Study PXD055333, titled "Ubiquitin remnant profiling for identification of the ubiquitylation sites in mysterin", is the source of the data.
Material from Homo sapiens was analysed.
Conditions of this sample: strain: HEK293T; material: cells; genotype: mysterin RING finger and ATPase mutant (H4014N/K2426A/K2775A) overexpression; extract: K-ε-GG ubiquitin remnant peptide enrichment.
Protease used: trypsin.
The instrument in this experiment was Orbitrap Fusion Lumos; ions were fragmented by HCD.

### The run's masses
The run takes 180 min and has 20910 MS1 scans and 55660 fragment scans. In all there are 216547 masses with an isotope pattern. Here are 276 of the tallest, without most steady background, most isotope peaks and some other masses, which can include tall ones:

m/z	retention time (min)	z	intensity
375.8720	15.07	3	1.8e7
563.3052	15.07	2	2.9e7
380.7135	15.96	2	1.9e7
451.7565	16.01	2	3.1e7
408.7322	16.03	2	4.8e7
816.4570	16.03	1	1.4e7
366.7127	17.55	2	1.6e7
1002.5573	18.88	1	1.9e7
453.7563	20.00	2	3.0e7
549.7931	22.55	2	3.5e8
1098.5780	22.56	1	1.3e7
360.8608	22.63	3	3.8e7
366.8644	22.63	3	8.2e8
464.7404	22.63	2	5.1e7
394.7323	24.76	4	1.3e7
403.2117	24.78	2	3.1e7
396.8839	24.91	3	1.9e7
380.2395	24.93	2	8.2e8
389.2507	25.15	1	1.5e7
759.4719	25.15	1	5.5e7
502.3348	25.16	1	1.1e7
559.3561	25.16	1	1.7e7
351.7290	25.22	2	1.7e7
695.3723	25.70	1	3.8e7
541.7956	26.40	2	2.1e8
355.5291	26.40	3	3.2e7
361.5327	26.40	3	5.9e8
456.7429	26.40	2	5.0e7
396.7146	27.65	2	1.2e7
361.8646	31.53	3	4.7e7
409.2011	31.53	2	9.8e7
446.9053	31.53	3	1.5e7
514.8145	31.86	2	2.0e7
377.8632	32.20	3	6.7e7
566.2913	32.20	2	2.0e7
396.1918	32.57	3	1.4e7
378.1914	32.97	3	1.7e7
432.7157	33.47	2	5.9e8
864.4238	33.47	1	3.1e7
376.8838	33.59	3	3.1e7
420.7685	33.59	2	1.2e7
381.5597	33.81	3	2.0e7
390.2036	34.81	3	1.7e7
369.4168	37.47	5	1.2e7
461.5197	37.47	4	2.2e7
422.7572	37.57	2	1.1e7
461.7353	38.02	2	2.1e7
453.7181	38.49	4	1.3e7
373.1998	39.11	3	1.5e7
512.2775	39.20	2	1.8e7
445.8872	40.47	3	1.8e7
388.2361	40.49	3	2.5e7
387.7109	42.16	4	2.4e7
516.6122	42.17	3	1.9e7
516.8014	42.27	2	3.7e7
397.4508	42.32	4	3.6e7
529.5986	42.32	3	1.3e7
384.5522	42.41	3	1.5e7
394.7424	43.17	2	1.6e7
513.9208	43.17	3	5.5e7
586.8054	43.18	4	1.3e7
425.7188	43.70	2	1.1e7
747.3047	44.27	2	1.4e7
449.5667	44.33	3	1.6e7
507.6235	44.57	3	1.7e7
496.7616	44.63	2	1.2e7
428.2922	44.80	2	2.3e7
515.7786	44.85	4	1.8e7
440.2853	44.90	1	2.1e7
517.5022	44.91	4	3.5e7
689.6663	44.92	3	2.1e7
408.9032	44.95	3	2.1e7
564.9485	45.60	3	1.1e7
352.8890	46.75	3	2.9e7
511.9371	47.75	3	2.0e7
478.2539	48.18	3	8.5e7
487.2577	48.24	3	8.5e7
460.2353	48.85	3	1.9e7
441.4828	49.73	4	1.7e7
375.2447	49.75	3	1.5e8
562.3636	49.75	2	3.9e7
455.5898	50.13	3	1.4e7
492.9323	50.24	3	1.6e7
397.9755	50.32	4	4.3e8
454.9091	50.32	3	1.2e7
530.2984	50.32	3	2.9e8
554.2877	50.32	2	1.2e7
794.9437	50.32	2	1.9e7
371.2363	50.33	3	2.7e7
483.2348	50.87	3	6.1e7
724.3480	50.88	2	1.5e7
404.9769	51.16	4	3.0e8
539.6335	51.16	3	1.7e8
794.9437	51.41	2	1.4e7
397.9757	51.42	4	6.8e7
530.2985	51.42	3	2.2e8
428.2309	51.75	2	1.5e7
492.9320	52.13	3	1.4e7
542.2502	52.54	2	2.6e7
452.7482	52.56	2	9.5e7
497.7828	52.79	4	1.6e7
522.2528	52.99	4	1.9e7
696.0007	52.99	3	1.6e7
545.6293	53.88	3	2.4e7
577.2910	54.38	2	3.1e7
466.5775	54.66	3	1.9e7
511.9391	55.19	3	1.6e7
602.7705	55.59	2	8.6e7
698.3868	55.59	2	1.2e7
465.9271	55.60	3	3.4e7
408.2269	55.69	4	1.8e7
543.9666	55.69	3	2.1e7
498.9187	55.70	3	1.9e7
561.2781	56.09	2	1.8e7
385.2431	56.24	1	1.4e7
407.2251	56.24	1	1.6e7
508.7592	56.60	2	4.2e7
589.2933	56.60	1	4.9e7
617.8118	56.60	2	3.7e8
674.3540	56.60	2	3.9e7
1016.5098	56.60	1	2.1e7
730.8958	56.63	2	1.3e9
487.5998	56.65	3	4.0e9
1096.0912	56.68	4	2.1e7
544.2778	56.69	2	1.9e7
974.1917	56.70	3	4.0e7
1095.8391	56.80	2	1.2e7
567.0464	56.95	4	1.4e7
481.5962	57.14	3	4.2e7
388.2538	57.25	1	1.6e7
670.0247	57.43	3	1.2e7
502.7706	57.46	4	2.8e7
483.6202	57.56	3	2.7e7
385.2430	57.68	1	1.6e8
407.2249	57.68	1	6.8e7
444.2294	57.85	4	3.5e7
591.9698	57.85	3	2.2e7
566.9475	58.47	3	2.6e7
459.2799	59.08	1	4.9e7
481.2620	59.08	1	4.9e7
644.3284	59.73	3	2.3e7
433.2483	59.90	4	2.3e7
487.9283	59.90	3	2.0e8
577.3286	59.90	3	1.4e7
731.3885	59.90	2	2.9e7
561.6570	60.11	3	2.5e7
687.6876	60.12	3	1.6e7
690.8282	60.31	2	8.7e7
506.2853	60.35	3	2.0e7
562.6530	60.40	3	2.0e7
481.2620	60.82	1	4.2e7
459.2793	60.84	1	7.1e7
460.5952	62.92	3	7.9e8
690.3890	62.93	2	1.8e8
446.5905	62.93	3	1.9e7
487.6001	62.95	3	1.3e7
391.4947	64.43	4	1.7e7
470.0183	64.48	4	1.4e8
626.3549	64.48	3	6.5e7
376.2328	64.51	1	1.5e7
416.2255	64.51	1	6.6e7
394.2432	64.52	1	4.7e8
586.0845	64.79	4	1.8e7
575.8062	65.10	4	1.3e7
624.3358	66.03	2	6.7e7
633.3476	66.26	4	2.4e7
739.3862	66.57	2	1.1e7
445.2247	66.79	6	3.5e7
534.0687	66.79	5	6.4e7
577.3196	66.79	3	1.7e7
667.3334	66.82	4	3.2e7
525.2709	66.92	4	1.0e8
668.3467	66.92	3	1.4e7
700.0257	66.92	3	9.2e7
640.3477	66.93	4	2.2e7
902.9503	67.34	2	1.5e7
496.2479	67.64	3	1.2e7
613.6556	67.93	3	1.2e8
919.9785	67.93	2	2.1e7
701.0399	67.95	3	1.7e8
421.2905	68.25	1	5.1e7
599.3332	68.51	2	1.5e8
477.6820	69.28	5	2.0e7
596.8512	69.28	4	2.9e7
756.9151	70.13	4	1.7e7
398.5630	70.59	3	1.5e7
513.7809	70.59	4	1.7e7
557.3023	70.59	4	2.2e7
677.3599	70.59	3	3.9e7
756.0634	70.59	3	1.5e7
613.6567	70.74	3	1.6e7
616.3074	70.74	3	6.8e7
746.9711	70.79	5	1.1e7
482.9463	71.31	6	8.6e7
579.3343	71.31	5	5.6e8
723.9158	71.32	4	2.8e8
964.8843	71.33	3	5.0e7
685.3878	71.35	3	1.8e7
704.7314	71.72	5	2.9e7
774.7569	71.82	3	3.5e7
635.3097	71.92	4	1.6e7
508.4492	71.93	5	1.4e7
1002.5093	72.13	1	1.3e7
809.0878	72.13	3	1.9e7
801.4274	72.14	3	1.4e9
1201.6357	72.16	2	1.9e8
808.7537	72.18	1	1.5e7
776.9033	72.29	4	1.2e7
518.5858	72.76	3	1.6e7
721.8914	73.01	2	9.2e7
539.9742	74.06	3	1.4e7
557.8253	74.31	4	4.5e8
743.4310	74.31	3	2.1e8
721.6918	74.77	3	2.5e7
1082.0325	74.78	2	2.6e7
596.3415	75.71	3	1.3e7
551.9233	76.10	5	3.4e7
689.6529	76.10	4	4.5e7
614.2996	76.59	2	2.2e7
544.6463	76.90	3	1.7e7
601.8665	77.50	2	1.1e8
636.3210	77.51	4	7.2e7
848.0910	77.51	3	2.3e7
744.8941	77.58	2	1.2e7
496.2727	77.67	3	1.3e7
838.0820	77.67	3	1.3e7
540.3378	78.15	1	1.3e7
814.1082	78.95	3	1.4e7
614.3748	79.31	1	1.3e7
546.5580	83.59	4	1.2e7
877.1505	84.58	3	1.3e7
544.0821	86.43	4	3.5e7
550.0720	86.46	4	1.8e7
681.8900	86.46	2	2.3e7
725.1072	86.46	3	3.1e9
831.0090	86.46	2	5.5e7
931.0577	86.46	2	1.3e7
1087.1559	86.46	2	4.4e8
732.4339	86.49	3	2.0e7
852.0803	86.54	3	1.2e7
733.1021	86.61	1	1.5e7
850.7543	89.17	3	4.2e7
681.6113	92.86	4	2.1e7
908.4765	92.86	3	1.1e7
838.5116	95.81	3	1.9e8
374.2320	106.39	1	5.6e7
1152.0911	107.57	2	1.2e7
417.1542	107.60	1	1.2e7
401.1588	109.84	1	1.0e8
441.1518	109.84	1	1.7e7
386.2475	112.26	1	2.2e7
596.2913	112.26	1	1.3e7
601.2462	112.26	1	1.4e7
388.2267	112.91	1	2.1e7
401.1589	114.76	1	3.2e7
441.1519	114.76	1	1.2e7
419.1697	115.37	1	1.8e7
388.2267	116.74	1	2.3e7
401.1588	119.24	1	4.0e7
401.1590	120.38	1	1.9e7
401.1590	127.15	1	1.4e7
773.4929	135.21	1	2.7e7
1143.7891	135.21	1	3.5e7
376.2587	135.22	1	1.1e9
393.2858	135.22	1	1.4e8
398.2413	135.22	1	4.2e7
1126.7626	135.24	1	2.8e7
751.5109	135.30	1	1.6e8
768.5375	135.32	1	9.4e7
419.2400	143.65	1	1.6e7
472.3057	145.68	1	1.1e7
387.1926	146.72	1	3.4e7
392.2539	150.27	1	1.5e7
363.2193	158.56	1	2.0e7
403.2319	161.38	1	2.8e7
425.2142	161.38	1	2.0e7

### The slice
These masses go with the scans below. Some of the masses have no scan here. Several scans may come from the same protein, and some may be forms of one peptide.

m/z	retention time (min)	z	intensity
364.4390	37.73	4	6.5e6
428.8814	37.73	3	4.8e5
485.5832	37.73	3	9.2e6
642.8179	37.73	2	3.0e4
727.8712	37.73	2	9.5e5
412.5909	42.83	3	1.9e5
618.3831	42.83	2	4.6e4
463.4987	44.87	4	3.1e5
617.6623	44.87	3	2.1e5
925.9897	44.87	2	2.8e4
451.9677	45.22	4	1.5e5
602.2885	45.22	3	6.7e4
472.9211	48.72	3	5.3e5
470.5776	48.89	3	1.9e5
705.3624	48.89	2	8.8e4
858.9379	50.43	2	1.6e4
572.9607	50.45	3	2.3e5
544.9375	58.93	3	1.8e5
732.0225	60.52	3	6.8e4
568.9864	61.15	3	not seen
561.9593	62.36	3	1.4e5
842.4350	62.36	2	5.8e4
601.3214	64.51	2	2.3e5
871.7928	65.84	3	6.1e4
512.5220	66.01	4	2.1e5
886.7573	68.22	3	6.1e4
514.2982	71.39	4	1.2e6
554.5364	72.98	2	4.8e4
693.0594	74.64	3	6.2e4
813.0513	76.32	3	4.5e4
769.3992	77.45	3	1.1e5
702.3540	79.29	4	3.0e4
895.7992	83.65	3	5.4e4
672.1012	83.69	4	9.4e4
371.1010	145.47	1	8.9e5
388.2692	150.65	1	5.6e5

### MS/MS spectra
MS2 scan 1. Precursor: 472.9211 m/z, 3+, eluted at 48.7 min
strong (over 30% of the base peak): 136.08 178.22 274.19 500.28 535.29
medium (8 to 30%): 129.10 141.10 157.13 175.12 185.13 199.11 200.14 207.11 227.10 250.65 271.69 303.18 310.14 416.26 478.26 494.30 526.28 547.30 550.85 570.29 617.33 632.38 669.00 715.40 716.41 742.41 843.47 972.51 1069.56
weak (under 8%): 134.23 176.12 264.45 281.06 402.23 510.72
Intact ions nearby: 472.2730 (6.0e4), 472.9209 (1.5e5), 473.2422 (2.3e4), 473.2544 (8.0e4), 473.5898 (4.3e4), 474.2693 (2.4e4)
ID: LAYPETK(+114.04)PEVR [99%]
Source protein: Ubiquitin-protein ligase E3C (UBE3C, Q15386)
Marked peaks:
500.28 → y4
535.29 → y8^2+
136.08 → immonium Y
274.19 → y2
843.47 → y6
157.13 → a2
250.65 → y4^2+
185.13 → b2
972.51 → y7
175.12 → y1
227.10 → int(PE)
570.29 → int(PETK(+114.04))
1069.56 → y8
199.11 → int(PE-28)
742.41 → y5
526.28 → y8-18^2+

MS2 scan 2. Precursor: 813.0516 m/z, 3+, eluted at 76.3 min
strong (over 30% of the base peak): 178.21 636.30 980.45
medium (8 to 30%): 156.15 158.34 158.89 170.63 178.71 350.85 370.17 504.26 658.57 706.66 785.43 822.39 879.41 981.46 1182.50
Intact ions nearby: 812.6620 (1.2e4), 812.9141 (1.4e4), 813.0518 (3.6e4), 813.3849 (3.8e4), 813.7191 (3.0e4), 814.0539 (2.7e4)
ID: K(+114.04)NFPAIGGTGPTSDTGWGC(+57.02)MLR [90%]
Source protein: Cysteine protease ATG4B (ATG4B, Q9Y4P1)
Marked peaks:
636.30 → y5
980.45 → y8
879.41 → y7
1182.50 → y10
785.43 → b6
504.26 → b3

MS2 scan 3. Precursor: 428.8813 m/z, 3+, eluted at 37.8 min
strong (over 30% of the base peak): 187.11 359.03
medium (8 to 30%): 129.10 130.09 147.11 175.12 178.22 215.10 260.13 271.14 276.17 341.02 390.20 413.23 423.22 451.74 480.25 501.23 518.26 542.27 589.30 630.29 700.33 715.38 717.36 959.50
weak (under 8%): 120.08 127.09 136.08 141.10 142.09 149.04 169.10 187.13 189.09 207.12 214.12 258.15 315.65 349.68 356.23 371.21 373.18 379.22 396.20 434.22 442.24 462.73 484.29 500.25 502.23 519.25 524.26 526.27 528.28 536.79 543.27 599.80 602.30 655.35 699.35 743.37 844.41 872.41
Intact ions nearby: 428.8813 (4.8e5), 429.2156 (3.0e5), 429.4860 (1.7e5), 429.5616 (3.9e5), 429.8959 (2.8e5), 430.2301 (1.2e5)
ID: SEREQLEHTR [99%]
Source protein: Chromodomain-helicase-DNA-binding protein 1 (CHD1, O14646)
Marked peaks:
413.23 → y3
542.27 → y4
630.29 → b5
175.12 → y1
276.17 → y2
715.38 → a6
743.37 → b6
502.23 → b4
524.26 → y4-18
189.09 → a2
207.12 → y3^2+
872.41 → b7
373.18 → b3
655.35 → y5
396.20 → y3-17
602.30 → a5
526.27 → y8-17^2+
315.65 → b5^2+
844.41 → a7

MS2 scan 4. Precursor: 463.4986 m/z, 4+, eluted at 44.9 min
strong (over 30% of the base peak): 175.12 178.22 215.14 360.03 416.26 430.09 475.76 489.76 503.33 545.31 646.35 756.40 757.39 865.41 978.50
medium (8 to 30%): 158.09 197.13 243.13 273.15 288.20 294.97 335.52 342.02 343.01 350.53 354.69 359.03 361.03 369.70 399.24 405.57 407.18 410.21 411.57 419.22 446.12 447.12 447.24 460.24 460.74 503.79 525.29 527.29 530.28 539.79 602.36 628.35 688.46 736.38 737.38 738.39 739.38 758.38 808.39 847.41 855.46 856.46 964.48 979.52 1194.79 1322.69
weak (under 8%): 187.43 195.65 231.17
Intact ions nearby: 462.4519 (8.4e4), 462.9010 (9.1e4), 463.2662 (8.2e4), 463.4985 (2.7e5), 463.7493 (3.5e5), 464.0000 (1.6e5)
ID: LEGHK(+114.04)EGIVQTEQIR [99%]
Source protein: Parafibromin (CDC73, Q6P1J9)
Marked peaks:
646.35 → y5
416.26 → y3
545.31 → y4
175.12 → y1
756.40 → y6-18
757.39 → y6-17
215.14 → a2
489.76 → b8^2+
978.50 → b8
865.41 → b7
288.20 → y2
399.24 → y3-17
527.29 → y4-18
158.09 → y1-17
856.46 → y7-17
243.13 → b2
847.41 → b7-18
530.28 → b9-18^2+
808.39 → b6

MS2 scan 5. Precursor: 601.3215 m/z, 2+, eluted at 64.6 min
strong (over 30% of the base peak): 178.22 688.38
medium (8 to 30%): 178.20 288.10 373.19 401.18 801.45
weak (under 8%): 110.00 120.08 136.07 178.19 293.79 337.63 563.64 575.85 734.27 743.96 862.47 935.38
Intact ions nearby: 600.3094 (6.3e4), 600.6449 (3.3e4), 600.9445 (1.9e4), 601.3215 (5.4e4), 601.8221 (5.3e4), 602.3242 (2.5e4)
ID: (+42.01)-MNLLPK(+114.04)SSR [90%]
Source protein: eEF1A lysine and N-terminal methyltransferase (METTL13, Q8N6R0)
Marked peaks:
688.38 → y5
288.10 → b2
801.45 → y6
401.18 → b3
373.19 → a3

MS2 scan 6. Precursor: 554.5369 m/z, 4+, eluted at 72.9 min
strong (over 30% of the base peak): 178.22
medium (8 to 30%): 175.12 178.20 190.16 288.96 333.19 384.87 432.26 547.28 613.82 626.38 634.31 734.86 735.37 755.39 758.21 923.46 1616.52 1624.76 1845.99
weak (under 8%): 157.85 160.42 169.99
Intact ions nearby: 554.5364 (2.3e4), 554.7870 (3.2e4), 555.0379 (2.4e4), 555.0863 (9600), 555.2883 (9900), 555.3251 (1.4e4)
ID: KYSIFTEK(+114.04)DEILSDVASR [50%]; else K(+114.04)YSIFTEKDEILSDVASR [35%]
Same sequence; the site is what is uncertain.
Source protein: Cysteine protease ATG4B (ATG4B, Q9Y4P1)
Marked peaks, taking the likeliest candidate:
634.31 → y6
333.19 → y3
735.37 → b11^2+ M+1
432.26 → y4
547.28 → y5
613.82 → b9^2+
734.86 → b11^2+
175.12 → y1

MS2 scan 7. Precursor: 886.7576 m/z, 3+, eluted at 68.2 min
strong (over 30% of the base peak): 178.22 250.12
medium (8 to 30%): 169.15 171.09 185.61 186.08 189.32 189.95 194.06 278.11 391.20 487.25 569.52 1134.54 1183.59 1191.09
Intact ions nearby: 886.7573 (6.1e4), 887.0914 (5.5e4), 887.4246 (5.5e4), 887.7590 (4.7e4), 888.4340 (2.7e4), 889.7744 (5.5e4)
ID: NYIYEDAYDKLSPENEPDLK(+114.04)K [50%]; else NYIYEDAYDKLSPENEPDLKK(+114.04) [5%]
Same sequence; the site is what is uncertain.
Source protein: Ubiquitin-protein ligase E3C (UBE3C, Q15386), if the peptide is right
Marked peaks, taking the likeliest candidate:
250.12 → a2
278.11 → b2
1183.59 → y9
1134.54 → y18^2+
1191.09 → y19^2+
391.20 → b3

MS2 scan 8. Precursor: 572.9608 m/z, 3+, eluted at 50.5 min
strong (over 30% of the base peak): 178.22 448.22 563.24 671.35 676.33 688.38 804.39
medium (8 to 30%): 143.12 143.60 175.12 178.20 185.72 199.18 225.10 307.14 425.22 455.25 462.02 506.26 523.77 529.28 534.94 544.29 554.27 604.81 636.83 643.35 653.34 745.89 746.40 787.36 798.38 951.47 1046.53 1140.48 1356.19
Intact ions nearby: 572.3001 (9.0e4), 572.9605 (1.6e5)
ID: HSSLFVK(+114.04)QLDGSER [99%]
Source protein: Ubiquitin-protein ligase E3C (UBE3C, Q15386)
Marked peaks:
676.33 → y6
804.39 → y7
563.24 → y5
671.35 → b6
448.22 → y4
1046.53 → y8
225.10 → b2
425.22 → b4
653.34 → b6-18
787.36 → y7-17
554.27 → b5-18
523.77 → y8^2+
175.12 → y1
643.35 → a6

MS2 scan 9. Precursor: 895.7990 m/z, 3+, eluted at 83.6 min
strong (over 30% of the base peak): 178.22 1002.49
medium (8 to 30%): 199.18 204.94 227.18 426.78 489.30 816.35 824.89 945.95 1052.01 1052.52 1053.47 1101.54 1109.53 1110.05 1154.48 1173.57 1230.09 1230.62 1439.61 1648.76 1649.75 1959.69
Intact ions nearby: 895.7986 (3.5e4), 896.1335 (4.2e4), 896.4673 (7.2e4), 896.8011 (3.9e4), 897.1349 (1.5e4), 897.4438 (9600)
ID: ILLENVLK(+114.04)PLHFTYNSC(+57.02)PEGAR [90%]
Source protein: Ubiquitin-protein ligase E3C (UBE3C, Q15386)
Marked peaks:
1002.49 → y16^2+
824.89 → y14^2+
1649.75 → y14 M+1
227.18 → b2
1648.76 → y14
1052.52 → y17^2+ M+1
1173.57 → y19^2+
199.18 → a2
945.95 → y15^2+
1230.09 → y20^2+
1154.48 → y10
1052.01 → y17^2+
816.35 → y14-17^2+

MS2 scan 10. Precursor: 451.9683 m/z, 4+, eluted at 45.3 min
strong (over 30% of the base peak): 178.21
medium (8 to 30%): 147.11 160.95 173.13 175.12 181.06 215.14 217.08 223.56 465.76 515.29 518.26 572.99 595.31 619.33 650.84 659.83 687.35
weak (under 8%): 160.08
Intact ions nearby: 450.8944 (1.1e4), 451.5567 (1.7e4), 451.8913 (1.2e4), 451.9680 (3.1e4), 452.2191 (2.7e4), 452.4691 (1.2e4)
ID: IEDEEC(+57.02)VRLDK(+114.04)ER [90%]
Source protein: Parafibromin (CDC73, Q6P1J9)
Marked peaks:
595.31 → y8^2+
659.83 → y9^2+
175.12 → y1
465.76 → y6^2+
215.14 → a2
515.29 → y7^2+

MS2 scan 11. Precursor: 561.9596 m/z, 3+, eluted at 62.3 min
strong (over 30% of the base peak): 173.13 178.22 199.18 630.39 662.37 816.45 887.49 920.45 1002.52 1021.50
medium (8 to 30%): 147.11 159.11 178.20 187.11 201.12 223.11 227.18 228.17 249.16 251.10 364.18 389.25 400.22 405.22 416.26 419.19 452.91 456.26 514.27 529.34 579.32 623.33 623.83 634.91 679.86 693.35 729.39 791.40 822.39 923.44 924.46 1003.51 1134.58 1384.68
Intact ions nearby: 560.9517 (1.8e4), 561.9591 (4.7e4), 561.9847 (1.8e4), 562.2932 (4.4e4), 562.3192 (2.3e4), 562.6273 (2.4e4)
ID: LSVSYITEEC(+57.02)LK(+114.04)K [95%]
Source protein: Ubiquitin-protein ligase E3C (UBE3C, Q15386)
Marked peaks:
1021.50 → y7
662.37 → y4
173.13 → a2
920.45 → y6
1134.58 → y8
791.40 → y5
201.12 → b2
389.25 → y2
147.11 → y1
1384.68 → y10

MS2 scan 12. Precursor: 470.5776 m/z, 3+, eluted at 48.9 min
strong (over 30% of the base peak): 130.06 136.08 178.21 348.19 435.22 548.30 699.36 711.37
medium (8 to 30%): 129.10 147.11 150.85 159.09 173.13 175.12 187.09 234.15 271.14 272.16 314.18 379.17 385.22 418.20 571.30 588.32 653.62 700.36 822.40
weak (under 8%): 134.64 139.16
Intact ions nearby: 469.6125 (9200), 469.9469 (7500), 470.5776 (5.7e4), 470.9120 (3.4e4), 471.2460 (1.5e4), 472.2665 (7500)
ID: AK(+114.04)AWQYLSNSK [99%]
Source protein: TBC1 domain family member 10B (TBC1D10B, Q4KMP7)
Marked peaks:
435.22 → y4
136.08 → immonium Y
548.30 → y5
711.37 → y6
348.19 → y3
699.36 → b5
822.40 → y7-17
159.09 → immonium W
129.10 → y1-18
385.22 → b3
571.30 → b4
314.18 → b2
234.15 → y2
418.20 → y4-17
147.11 → y1

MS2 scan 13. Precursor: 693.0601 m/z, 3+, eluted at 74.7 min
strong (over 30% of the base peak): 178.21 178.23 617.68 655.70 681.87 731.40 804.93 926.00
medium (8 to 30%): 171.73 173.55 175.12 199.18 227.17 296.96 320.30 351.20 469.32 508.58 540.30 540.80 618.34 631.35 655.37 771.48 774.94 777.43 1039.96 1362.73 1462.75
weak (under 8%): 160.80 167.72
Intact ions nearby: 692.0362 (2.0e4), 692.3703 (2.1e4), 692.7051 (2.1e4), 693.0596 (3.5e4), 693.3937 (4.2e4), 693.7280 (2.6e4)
ID: LLK(+114.04)FVTSC(+57.02)SRPPLLGFK [90%]
Source protein: Ubiquitin-protein ligase E3C (UBE3C, Q15386)
Marked peaks:
804.93 → y14^2+
926.00 → y15^2+
681.87 → y12^2+
731.40 → y13^2+
655.70 → y16^3+ M+1
469.32 → b3
199.18 → a2
655.37 → y16^3+
351.20 → y3
1362.73 → y12
771.48 → y7
227.17 → b2
631.35 → y11^2+

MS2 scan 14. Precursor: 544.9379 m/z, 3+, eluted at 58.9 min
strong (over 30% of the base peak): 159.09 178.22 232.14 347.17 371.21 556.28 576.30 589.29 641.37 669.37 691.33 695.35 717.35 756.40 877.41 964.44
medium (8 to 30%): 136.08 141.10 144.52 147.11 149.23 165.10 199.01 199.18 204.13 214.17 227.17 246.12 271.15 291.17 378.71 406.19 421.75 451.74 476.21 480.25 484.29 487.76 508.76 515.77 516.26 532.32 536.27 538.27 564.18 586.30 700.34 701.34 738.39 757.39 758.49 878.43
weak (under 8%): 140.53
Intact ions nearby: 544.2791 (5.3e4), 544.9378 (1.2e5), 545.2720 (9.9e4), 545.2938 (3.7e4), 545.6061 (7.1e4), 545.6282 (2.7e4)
ID: NRPTSISWDGLDSGK [99%]
Source protein: Phosphatidylethanolamine-binding protein 1 (PEBP1, P30086)
Marked peaks:
691.33 → y7
756.40 → b7
556.28 → b5
576.30 → y6
159.09 → immonium W
669.37 → b6
964.44 → y9
641.37 → a6
877.41 → y8
738.39 → b7-18
291.17 → y3
538.27 → b5-18
406.19 → y4
378.71 → b7^2+
147.11 → y1
204.13 → y2

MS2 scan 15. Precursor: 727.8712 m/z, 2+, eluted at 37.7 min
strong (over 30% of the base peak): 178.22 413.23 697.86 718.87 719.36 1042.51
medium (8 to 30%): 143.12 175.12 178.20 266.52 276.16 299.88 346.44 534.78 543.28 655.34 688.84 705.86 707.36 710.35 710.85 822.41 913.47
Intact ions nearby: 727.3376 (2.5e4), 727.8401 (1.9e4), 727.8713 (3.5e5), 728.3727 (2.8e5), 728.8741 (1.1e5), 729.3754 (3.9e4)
Compared with scan 3, the neutral mass is about 170.11 Da heavier. The two peak together, so the shorter may have broken off the longer in the ion source. The peaks in common include scan 3's y1, y2, y3 and y5. Shifted by that mass: scan 3's b3 to 543.28 (b5 here), b6 to 913.47 (b8 here), b7 to 1042.51 (b9 here).
ID: GLSEREQLEHTR [99%]
Source protein: Chromodomain-helicase-DNA-binding protein 1 (CHD1, O14646)
Marked peaks:
719.36 → precursor-17^2+
718.87 → precursor-18^2+
1042.51 → b9
413.23 → y3
175.12 → y1
534.78 → y8^2+
913.47 → b8
655.34 → y5
543.28 → b5
276.16 → y2
143.12 → a2

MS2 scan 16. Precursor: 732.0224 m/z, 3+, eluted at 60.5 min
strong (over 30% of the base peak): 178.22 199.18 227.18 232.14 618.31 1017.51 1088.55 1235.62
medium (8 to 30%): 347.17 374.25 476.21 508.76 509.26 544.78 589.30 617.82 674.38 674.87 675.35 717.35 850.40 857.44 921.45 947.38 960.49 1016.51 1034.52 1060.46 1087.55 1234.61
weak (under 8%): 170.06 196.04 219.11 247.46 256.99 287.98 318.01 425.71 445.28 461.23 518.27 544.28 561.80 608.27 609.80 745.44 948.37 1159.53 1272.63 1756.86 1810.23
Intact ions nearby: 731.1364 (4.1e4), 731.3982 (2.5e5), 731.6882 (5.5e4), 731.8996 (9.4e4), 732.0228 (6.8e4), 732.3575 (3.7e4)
ID: no reliable match

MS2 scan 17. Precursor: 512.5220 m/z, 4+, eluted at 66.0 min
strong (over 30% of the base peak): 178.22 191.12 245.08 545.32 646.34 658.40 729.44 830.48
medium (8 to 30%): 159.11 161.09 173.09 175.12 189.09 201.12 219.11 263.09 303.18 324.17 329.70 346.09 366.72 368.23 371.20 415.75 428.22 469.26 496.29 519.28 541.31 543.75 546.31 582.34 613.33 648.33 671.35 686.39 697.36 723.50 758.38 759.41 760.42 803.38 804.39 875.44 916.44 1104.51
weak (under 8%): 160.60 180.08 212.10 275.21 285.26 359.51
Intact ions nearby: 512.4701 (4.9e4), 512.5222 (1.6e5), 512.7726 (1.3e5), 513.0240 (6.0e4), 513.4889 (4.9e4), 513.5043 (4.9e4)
ID: STIKTDLDDDITALK(+114.04)QR [99%]
Source protein: Parafibromin (CDC73, Q6P1J9)
Marked peaks:
830.48 → y6
545.32 → y3
658.40 → y4
729.44 → y5
646.34 → b6
303.18 → y2
189.09 → b2
1104.51 → b10
346.09 → int(DDD)
415.75 → y6^2+
161.09 → a2
175.12 → y1
329.70 → y4^2+
543.75 → b10-18^2+

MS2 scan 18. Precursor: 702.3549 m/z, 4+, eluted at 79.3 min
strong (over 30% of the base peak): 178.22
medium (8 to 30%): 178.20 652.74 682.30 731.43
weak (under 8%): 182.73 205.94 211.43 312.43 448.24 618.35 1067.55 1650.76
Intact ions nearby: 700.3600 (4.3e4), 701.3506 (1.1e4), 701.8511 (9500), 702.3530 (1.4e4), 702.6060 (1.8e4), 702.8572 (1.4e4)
ID: VVQSSK(+114.04)AFSHPSNWAGFMLIGSDVK [60%]
Source protein: Tetratricopeptide repeat protein 28 (TTC28, Q96AY4), if the peptide is right
Marked peaks:
731.43 → y7
618.35 → y6
448.24 → y4

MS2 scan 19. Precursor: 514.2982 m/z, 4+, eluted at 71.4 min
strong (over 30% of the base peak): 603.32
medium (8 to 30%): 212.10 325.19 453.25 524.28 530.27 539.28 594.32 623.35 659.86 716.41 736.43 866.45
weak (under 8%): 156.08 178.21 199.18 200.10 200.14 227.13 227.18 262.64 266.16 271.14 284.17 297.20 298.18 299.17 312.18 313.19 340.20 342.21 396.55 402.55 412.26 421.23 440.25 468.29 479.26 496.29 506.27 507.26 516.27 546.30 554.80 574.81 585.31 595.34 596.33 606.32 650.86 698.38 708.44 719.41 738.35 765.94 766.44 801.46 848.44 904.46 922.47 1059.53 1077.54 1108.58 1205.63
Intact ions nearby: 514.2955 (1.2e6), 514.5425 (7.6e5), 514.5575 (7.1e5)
ID: K(+114.04)VSVYLLTGLELYQKGK picked at isotope +1 [40%]
Source protein: Ubiquitin carboxyl-terminal hydrolase 28 (USP28, Q96RU2), if the peptide is right
Marked peaks:
623.35 → y5
736.43 → y6
325.19 → b2-17
606.32 → y5-17
719.41 → y6-17
650.86 → b11-17^2+
342.21 → b2
312.18 → y5^2+
848.44 → y7-17

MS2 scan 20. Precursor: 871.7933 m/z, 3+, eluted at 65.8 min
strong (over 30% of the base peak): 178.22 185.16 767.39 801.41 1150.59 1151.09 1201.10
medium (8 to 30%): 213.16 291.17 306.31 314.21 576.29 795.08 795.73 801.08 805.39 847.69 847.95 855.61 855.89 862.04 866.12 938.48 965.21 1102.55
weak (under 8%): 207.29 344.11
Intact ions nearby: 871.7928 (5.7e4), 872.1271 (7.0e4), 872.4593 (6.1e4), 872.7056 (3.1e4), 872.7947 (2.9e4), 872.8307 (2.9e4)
ID: VLTPTQVK(+114.04)NRPTSISWDGLDSGK [60%]
Source protein: Phosphatidylethanolamine-binding protein 1 (PEBP1, P30086), if the peptide is right
Marked peaks:
1151.09 → y20^2+ M+1
1150.59 → y20^2+
767.39 → y20^3+
801.41 → y21^3+ M+1
1201.10 → y21^2+
185.16 → a2
213.16 → b2
866.12 → precursor-17^3+
801.08 → y21^3+
314.21 → b3
576.29 → y6
291.17 → y3

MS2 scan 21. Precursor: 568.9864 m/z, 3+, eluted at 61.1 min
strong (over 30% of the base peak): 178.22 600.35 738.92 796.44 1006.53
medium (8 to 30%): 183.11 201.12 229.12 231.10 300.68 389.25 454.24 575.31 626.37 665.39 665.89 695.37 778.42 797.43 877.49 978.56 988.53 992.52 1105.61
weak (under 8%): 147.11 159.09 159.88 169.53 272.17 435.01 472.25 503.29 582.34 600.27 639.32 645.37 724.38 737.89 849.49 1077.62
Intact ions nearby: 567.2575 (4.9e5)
ID: LDFLRPYTVPNK(+114.04)K [90%]; else LDFLRPYTVPNKK(+114.04) [5%]
Same sequence; the site is what is uncertain.
Source protein: Proteasome subunit beta type-7 (PSMB7, Q99436)
Marked peaks, taking the likeliest candidate:
600.35 → y4
738.92 → y11^2+
796.44 → y12^2+
1006.53 → b8
988.53 → b8-18
201.12 → a2
300.68 → y4^2+
229.12 → b2
454.24 → int(PNK(+114.04))
1105.61 → b9
665.89 → y10^2+ M+1
389.25 → y2
665.39 → y10^2+
503.29 → y3
645.37 → b5
147.11 → y1

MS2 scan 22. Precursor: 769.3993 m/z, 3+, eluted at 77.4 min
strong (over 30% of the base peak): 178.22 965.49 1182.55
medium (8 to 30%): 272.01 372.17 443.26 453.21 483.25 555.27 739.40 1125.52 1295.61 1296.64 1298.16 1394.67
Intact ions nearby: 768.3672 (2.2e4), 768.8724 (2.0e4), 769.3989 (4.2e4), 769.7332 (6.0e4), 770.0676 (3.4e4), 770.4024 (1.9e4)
ID: GGAGNISLK(+114.04)VLGC(+57.02)PEALTGSYK [90%]
Source protein: DNA polymerase alpha subunit B (POLA2, Q14181)
Marked peaks:
965.49 → y9
1182.55 → y11
483.25 → y9^2+
1295.61 → y12
739.40 → y7
1394.67 → y13
453.21 → b6-17
555.27 → y5
1125.52 → y10
443.26 → int(SLK(+114.04))

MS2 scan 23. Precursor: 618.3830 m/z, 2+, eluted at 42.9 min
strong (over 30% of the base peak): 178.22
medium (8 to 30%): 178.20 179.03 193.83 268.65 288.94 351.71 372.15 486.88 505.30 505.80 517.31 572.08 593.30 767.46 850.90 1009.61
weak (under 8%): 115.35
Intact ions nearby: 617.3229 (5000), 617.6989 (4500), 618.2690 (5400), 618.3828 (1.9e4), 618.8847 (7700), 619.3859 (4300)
ID: ILK(+114.04)HILTQR [90%]
Source protein: DNA polymerase alpha subunit B (POLA2, Q14181)
Marked peaks:
767.46 → y6
1009.61 → y7
517.31 → y4
505.80 → y7^2+ M+1
505.30 → y7^2+

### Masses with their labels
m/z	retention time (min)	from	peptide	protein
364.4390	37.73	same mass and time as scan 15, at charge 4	GLSEREQLEHTR	CHD1
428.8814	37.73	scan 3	SEREQLEHTR	CHD1
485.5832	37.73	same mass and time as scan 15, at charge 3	GLSEREQLEHTR	CHD1
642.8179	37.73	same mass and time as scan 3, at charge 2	SEREQLEHTR	CHD1
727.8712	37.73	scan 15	GLSEREQLEHTR	CHD1
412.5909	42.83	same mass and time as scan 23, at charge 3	ILK(+114.04)HILTQR	POLA2
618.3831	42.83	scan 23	ILK(+114.04)HILTQR	POLA2
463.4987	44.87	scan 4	LEGHK(+114.04)EGIVQTEQIR	CDC73
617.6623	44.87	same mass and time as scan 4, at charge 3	LEGHK(+114.04)EGIVQTEQIR	CDC73
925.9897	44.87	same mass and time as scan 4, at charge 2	LEGHK(+114.04)EGIVQTEQIR	CDC73
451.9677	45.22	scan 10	IEDEEC(+57.02)VRLDK(+114.04)ER	CDC73
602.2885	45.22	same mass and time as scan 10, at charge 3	IEDEEC(+57.02)VRLDK(+114.04)ER	CDC73
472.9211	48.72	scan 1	LAYPETK(+114.04)PEVR	UBE3C
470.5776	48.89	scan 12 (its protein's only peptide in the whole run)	AK(+114.04)AWQYLSNSK	TBC1D10B (rests on one peptide)
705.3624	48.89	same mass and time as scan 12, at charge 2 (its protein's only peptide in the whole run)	AK(+114.04)AWQYLSNSK	TBC1D10B (rests on one peptide)
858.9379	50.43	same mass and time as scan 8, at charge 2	HSSLFVK(+114.04)QLDGSER	UBE3C
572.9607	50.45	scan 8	HSSLFVK(+114.04)QLDGSER	UBE3C
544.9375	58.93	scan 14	NRPTSISWDGLDSGK	PEBP1
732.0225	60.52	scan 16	no label	-
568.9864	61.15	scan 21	LDFLRPYTVPNK(+114.04)K (site uncertain)	PSMB7
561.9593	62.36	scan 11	LSVSYITEEC(+57.02)LK(+114.04)K	UBE3C
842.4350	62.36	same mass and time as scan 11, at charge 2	LSVSYITEEC(+57.02)LK(+114.04)K	UBE3C
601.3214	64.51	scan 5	(+42.01)-MNLLPK(+114.04)SSR	METTL13
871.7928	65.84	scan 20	VLTPTQVK(+114.04)NRPTSISWDGLDSGK (uncertain)	PEBP1, if the peptide is right
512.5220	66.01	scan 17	STIKTDLDDDITALK(+114.04)QR	CDC73
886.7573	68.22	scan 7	NYIYEDAYDKLSPENEPDLK(+114.04)K (uncertain)	UBE3C, if the peptide is right
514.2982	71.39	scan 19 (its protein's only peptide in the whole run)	K(+114.04)VSVYLLTGLELYQKGK picked at isotope +1 (only a guess)	USP28, if the peptide is right (rests on one peptide)
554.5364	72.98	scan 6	KYSIFTEK(+114.04)DEILSDVASR (site uncertain)	ATG4B
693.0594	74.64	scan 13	LLK(+114.04)FVTSC(+57.02)SRPPLLGFK	UBE3C
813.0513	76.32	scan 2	K(+114.04)NFPAIGGTGPTSDTGWGC(+57.02)MLR	ATG4B
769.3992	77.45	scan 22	GGAGNISLK(+114.04)VLGC(+57.02)PEALTGSYK	POLA2
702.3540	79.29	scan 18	VVQSSK(+114.04)AFSHPSNWAGFMLIGSDVK (uncertain)	TTC28, if the peptide is right
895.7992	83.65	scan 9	ILLENVLK(+114.04)PLHFTYNSC(+57.02)PEGAR	UBE3C
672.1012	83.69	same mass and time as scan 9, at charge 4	ILLENVLK(+114.04)PLHFTYNSC(+57.02)PEGAR	UBE3C
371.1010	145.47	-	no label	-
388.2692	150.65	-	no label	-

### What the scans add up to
- Scans 1, 8, 9, 11 and 13: 5 peptides of Ubiquitin-protein ligase E3C (UBE3C, Q15386). These scans cover residues 124-137, 236-257, 386-398, 559-569 and 1011-1027 of its 1083 residues. Scan 7 may belong here too.
- Scans 2 and 6: 2 peptides of Cysteine protease ATG4B (ATG4B, Q9Y4P1). These scans cover residues 32-49 and 56-77 of its 393 residues.
- Scans 3 and 15: 2 peptides of Chromodomain-helicase-DNA-binding protein 1 (CHD1, O14646). These scans cover residues 1437-1448 of its 1710 residues.
- Scans 4, 10 and 17: 3 peptides of Parafibromin (CDC73, Q6P1J9). These scans cover residues 140-152, 157-171 and 195-211 of its 531 residues.
- Scans 22 and 23: 2 peptides of DNA polymerase alpha subunit B (POLA2, Q14181). These scans cover residues 186-207 and 498-506 of its 598 residues.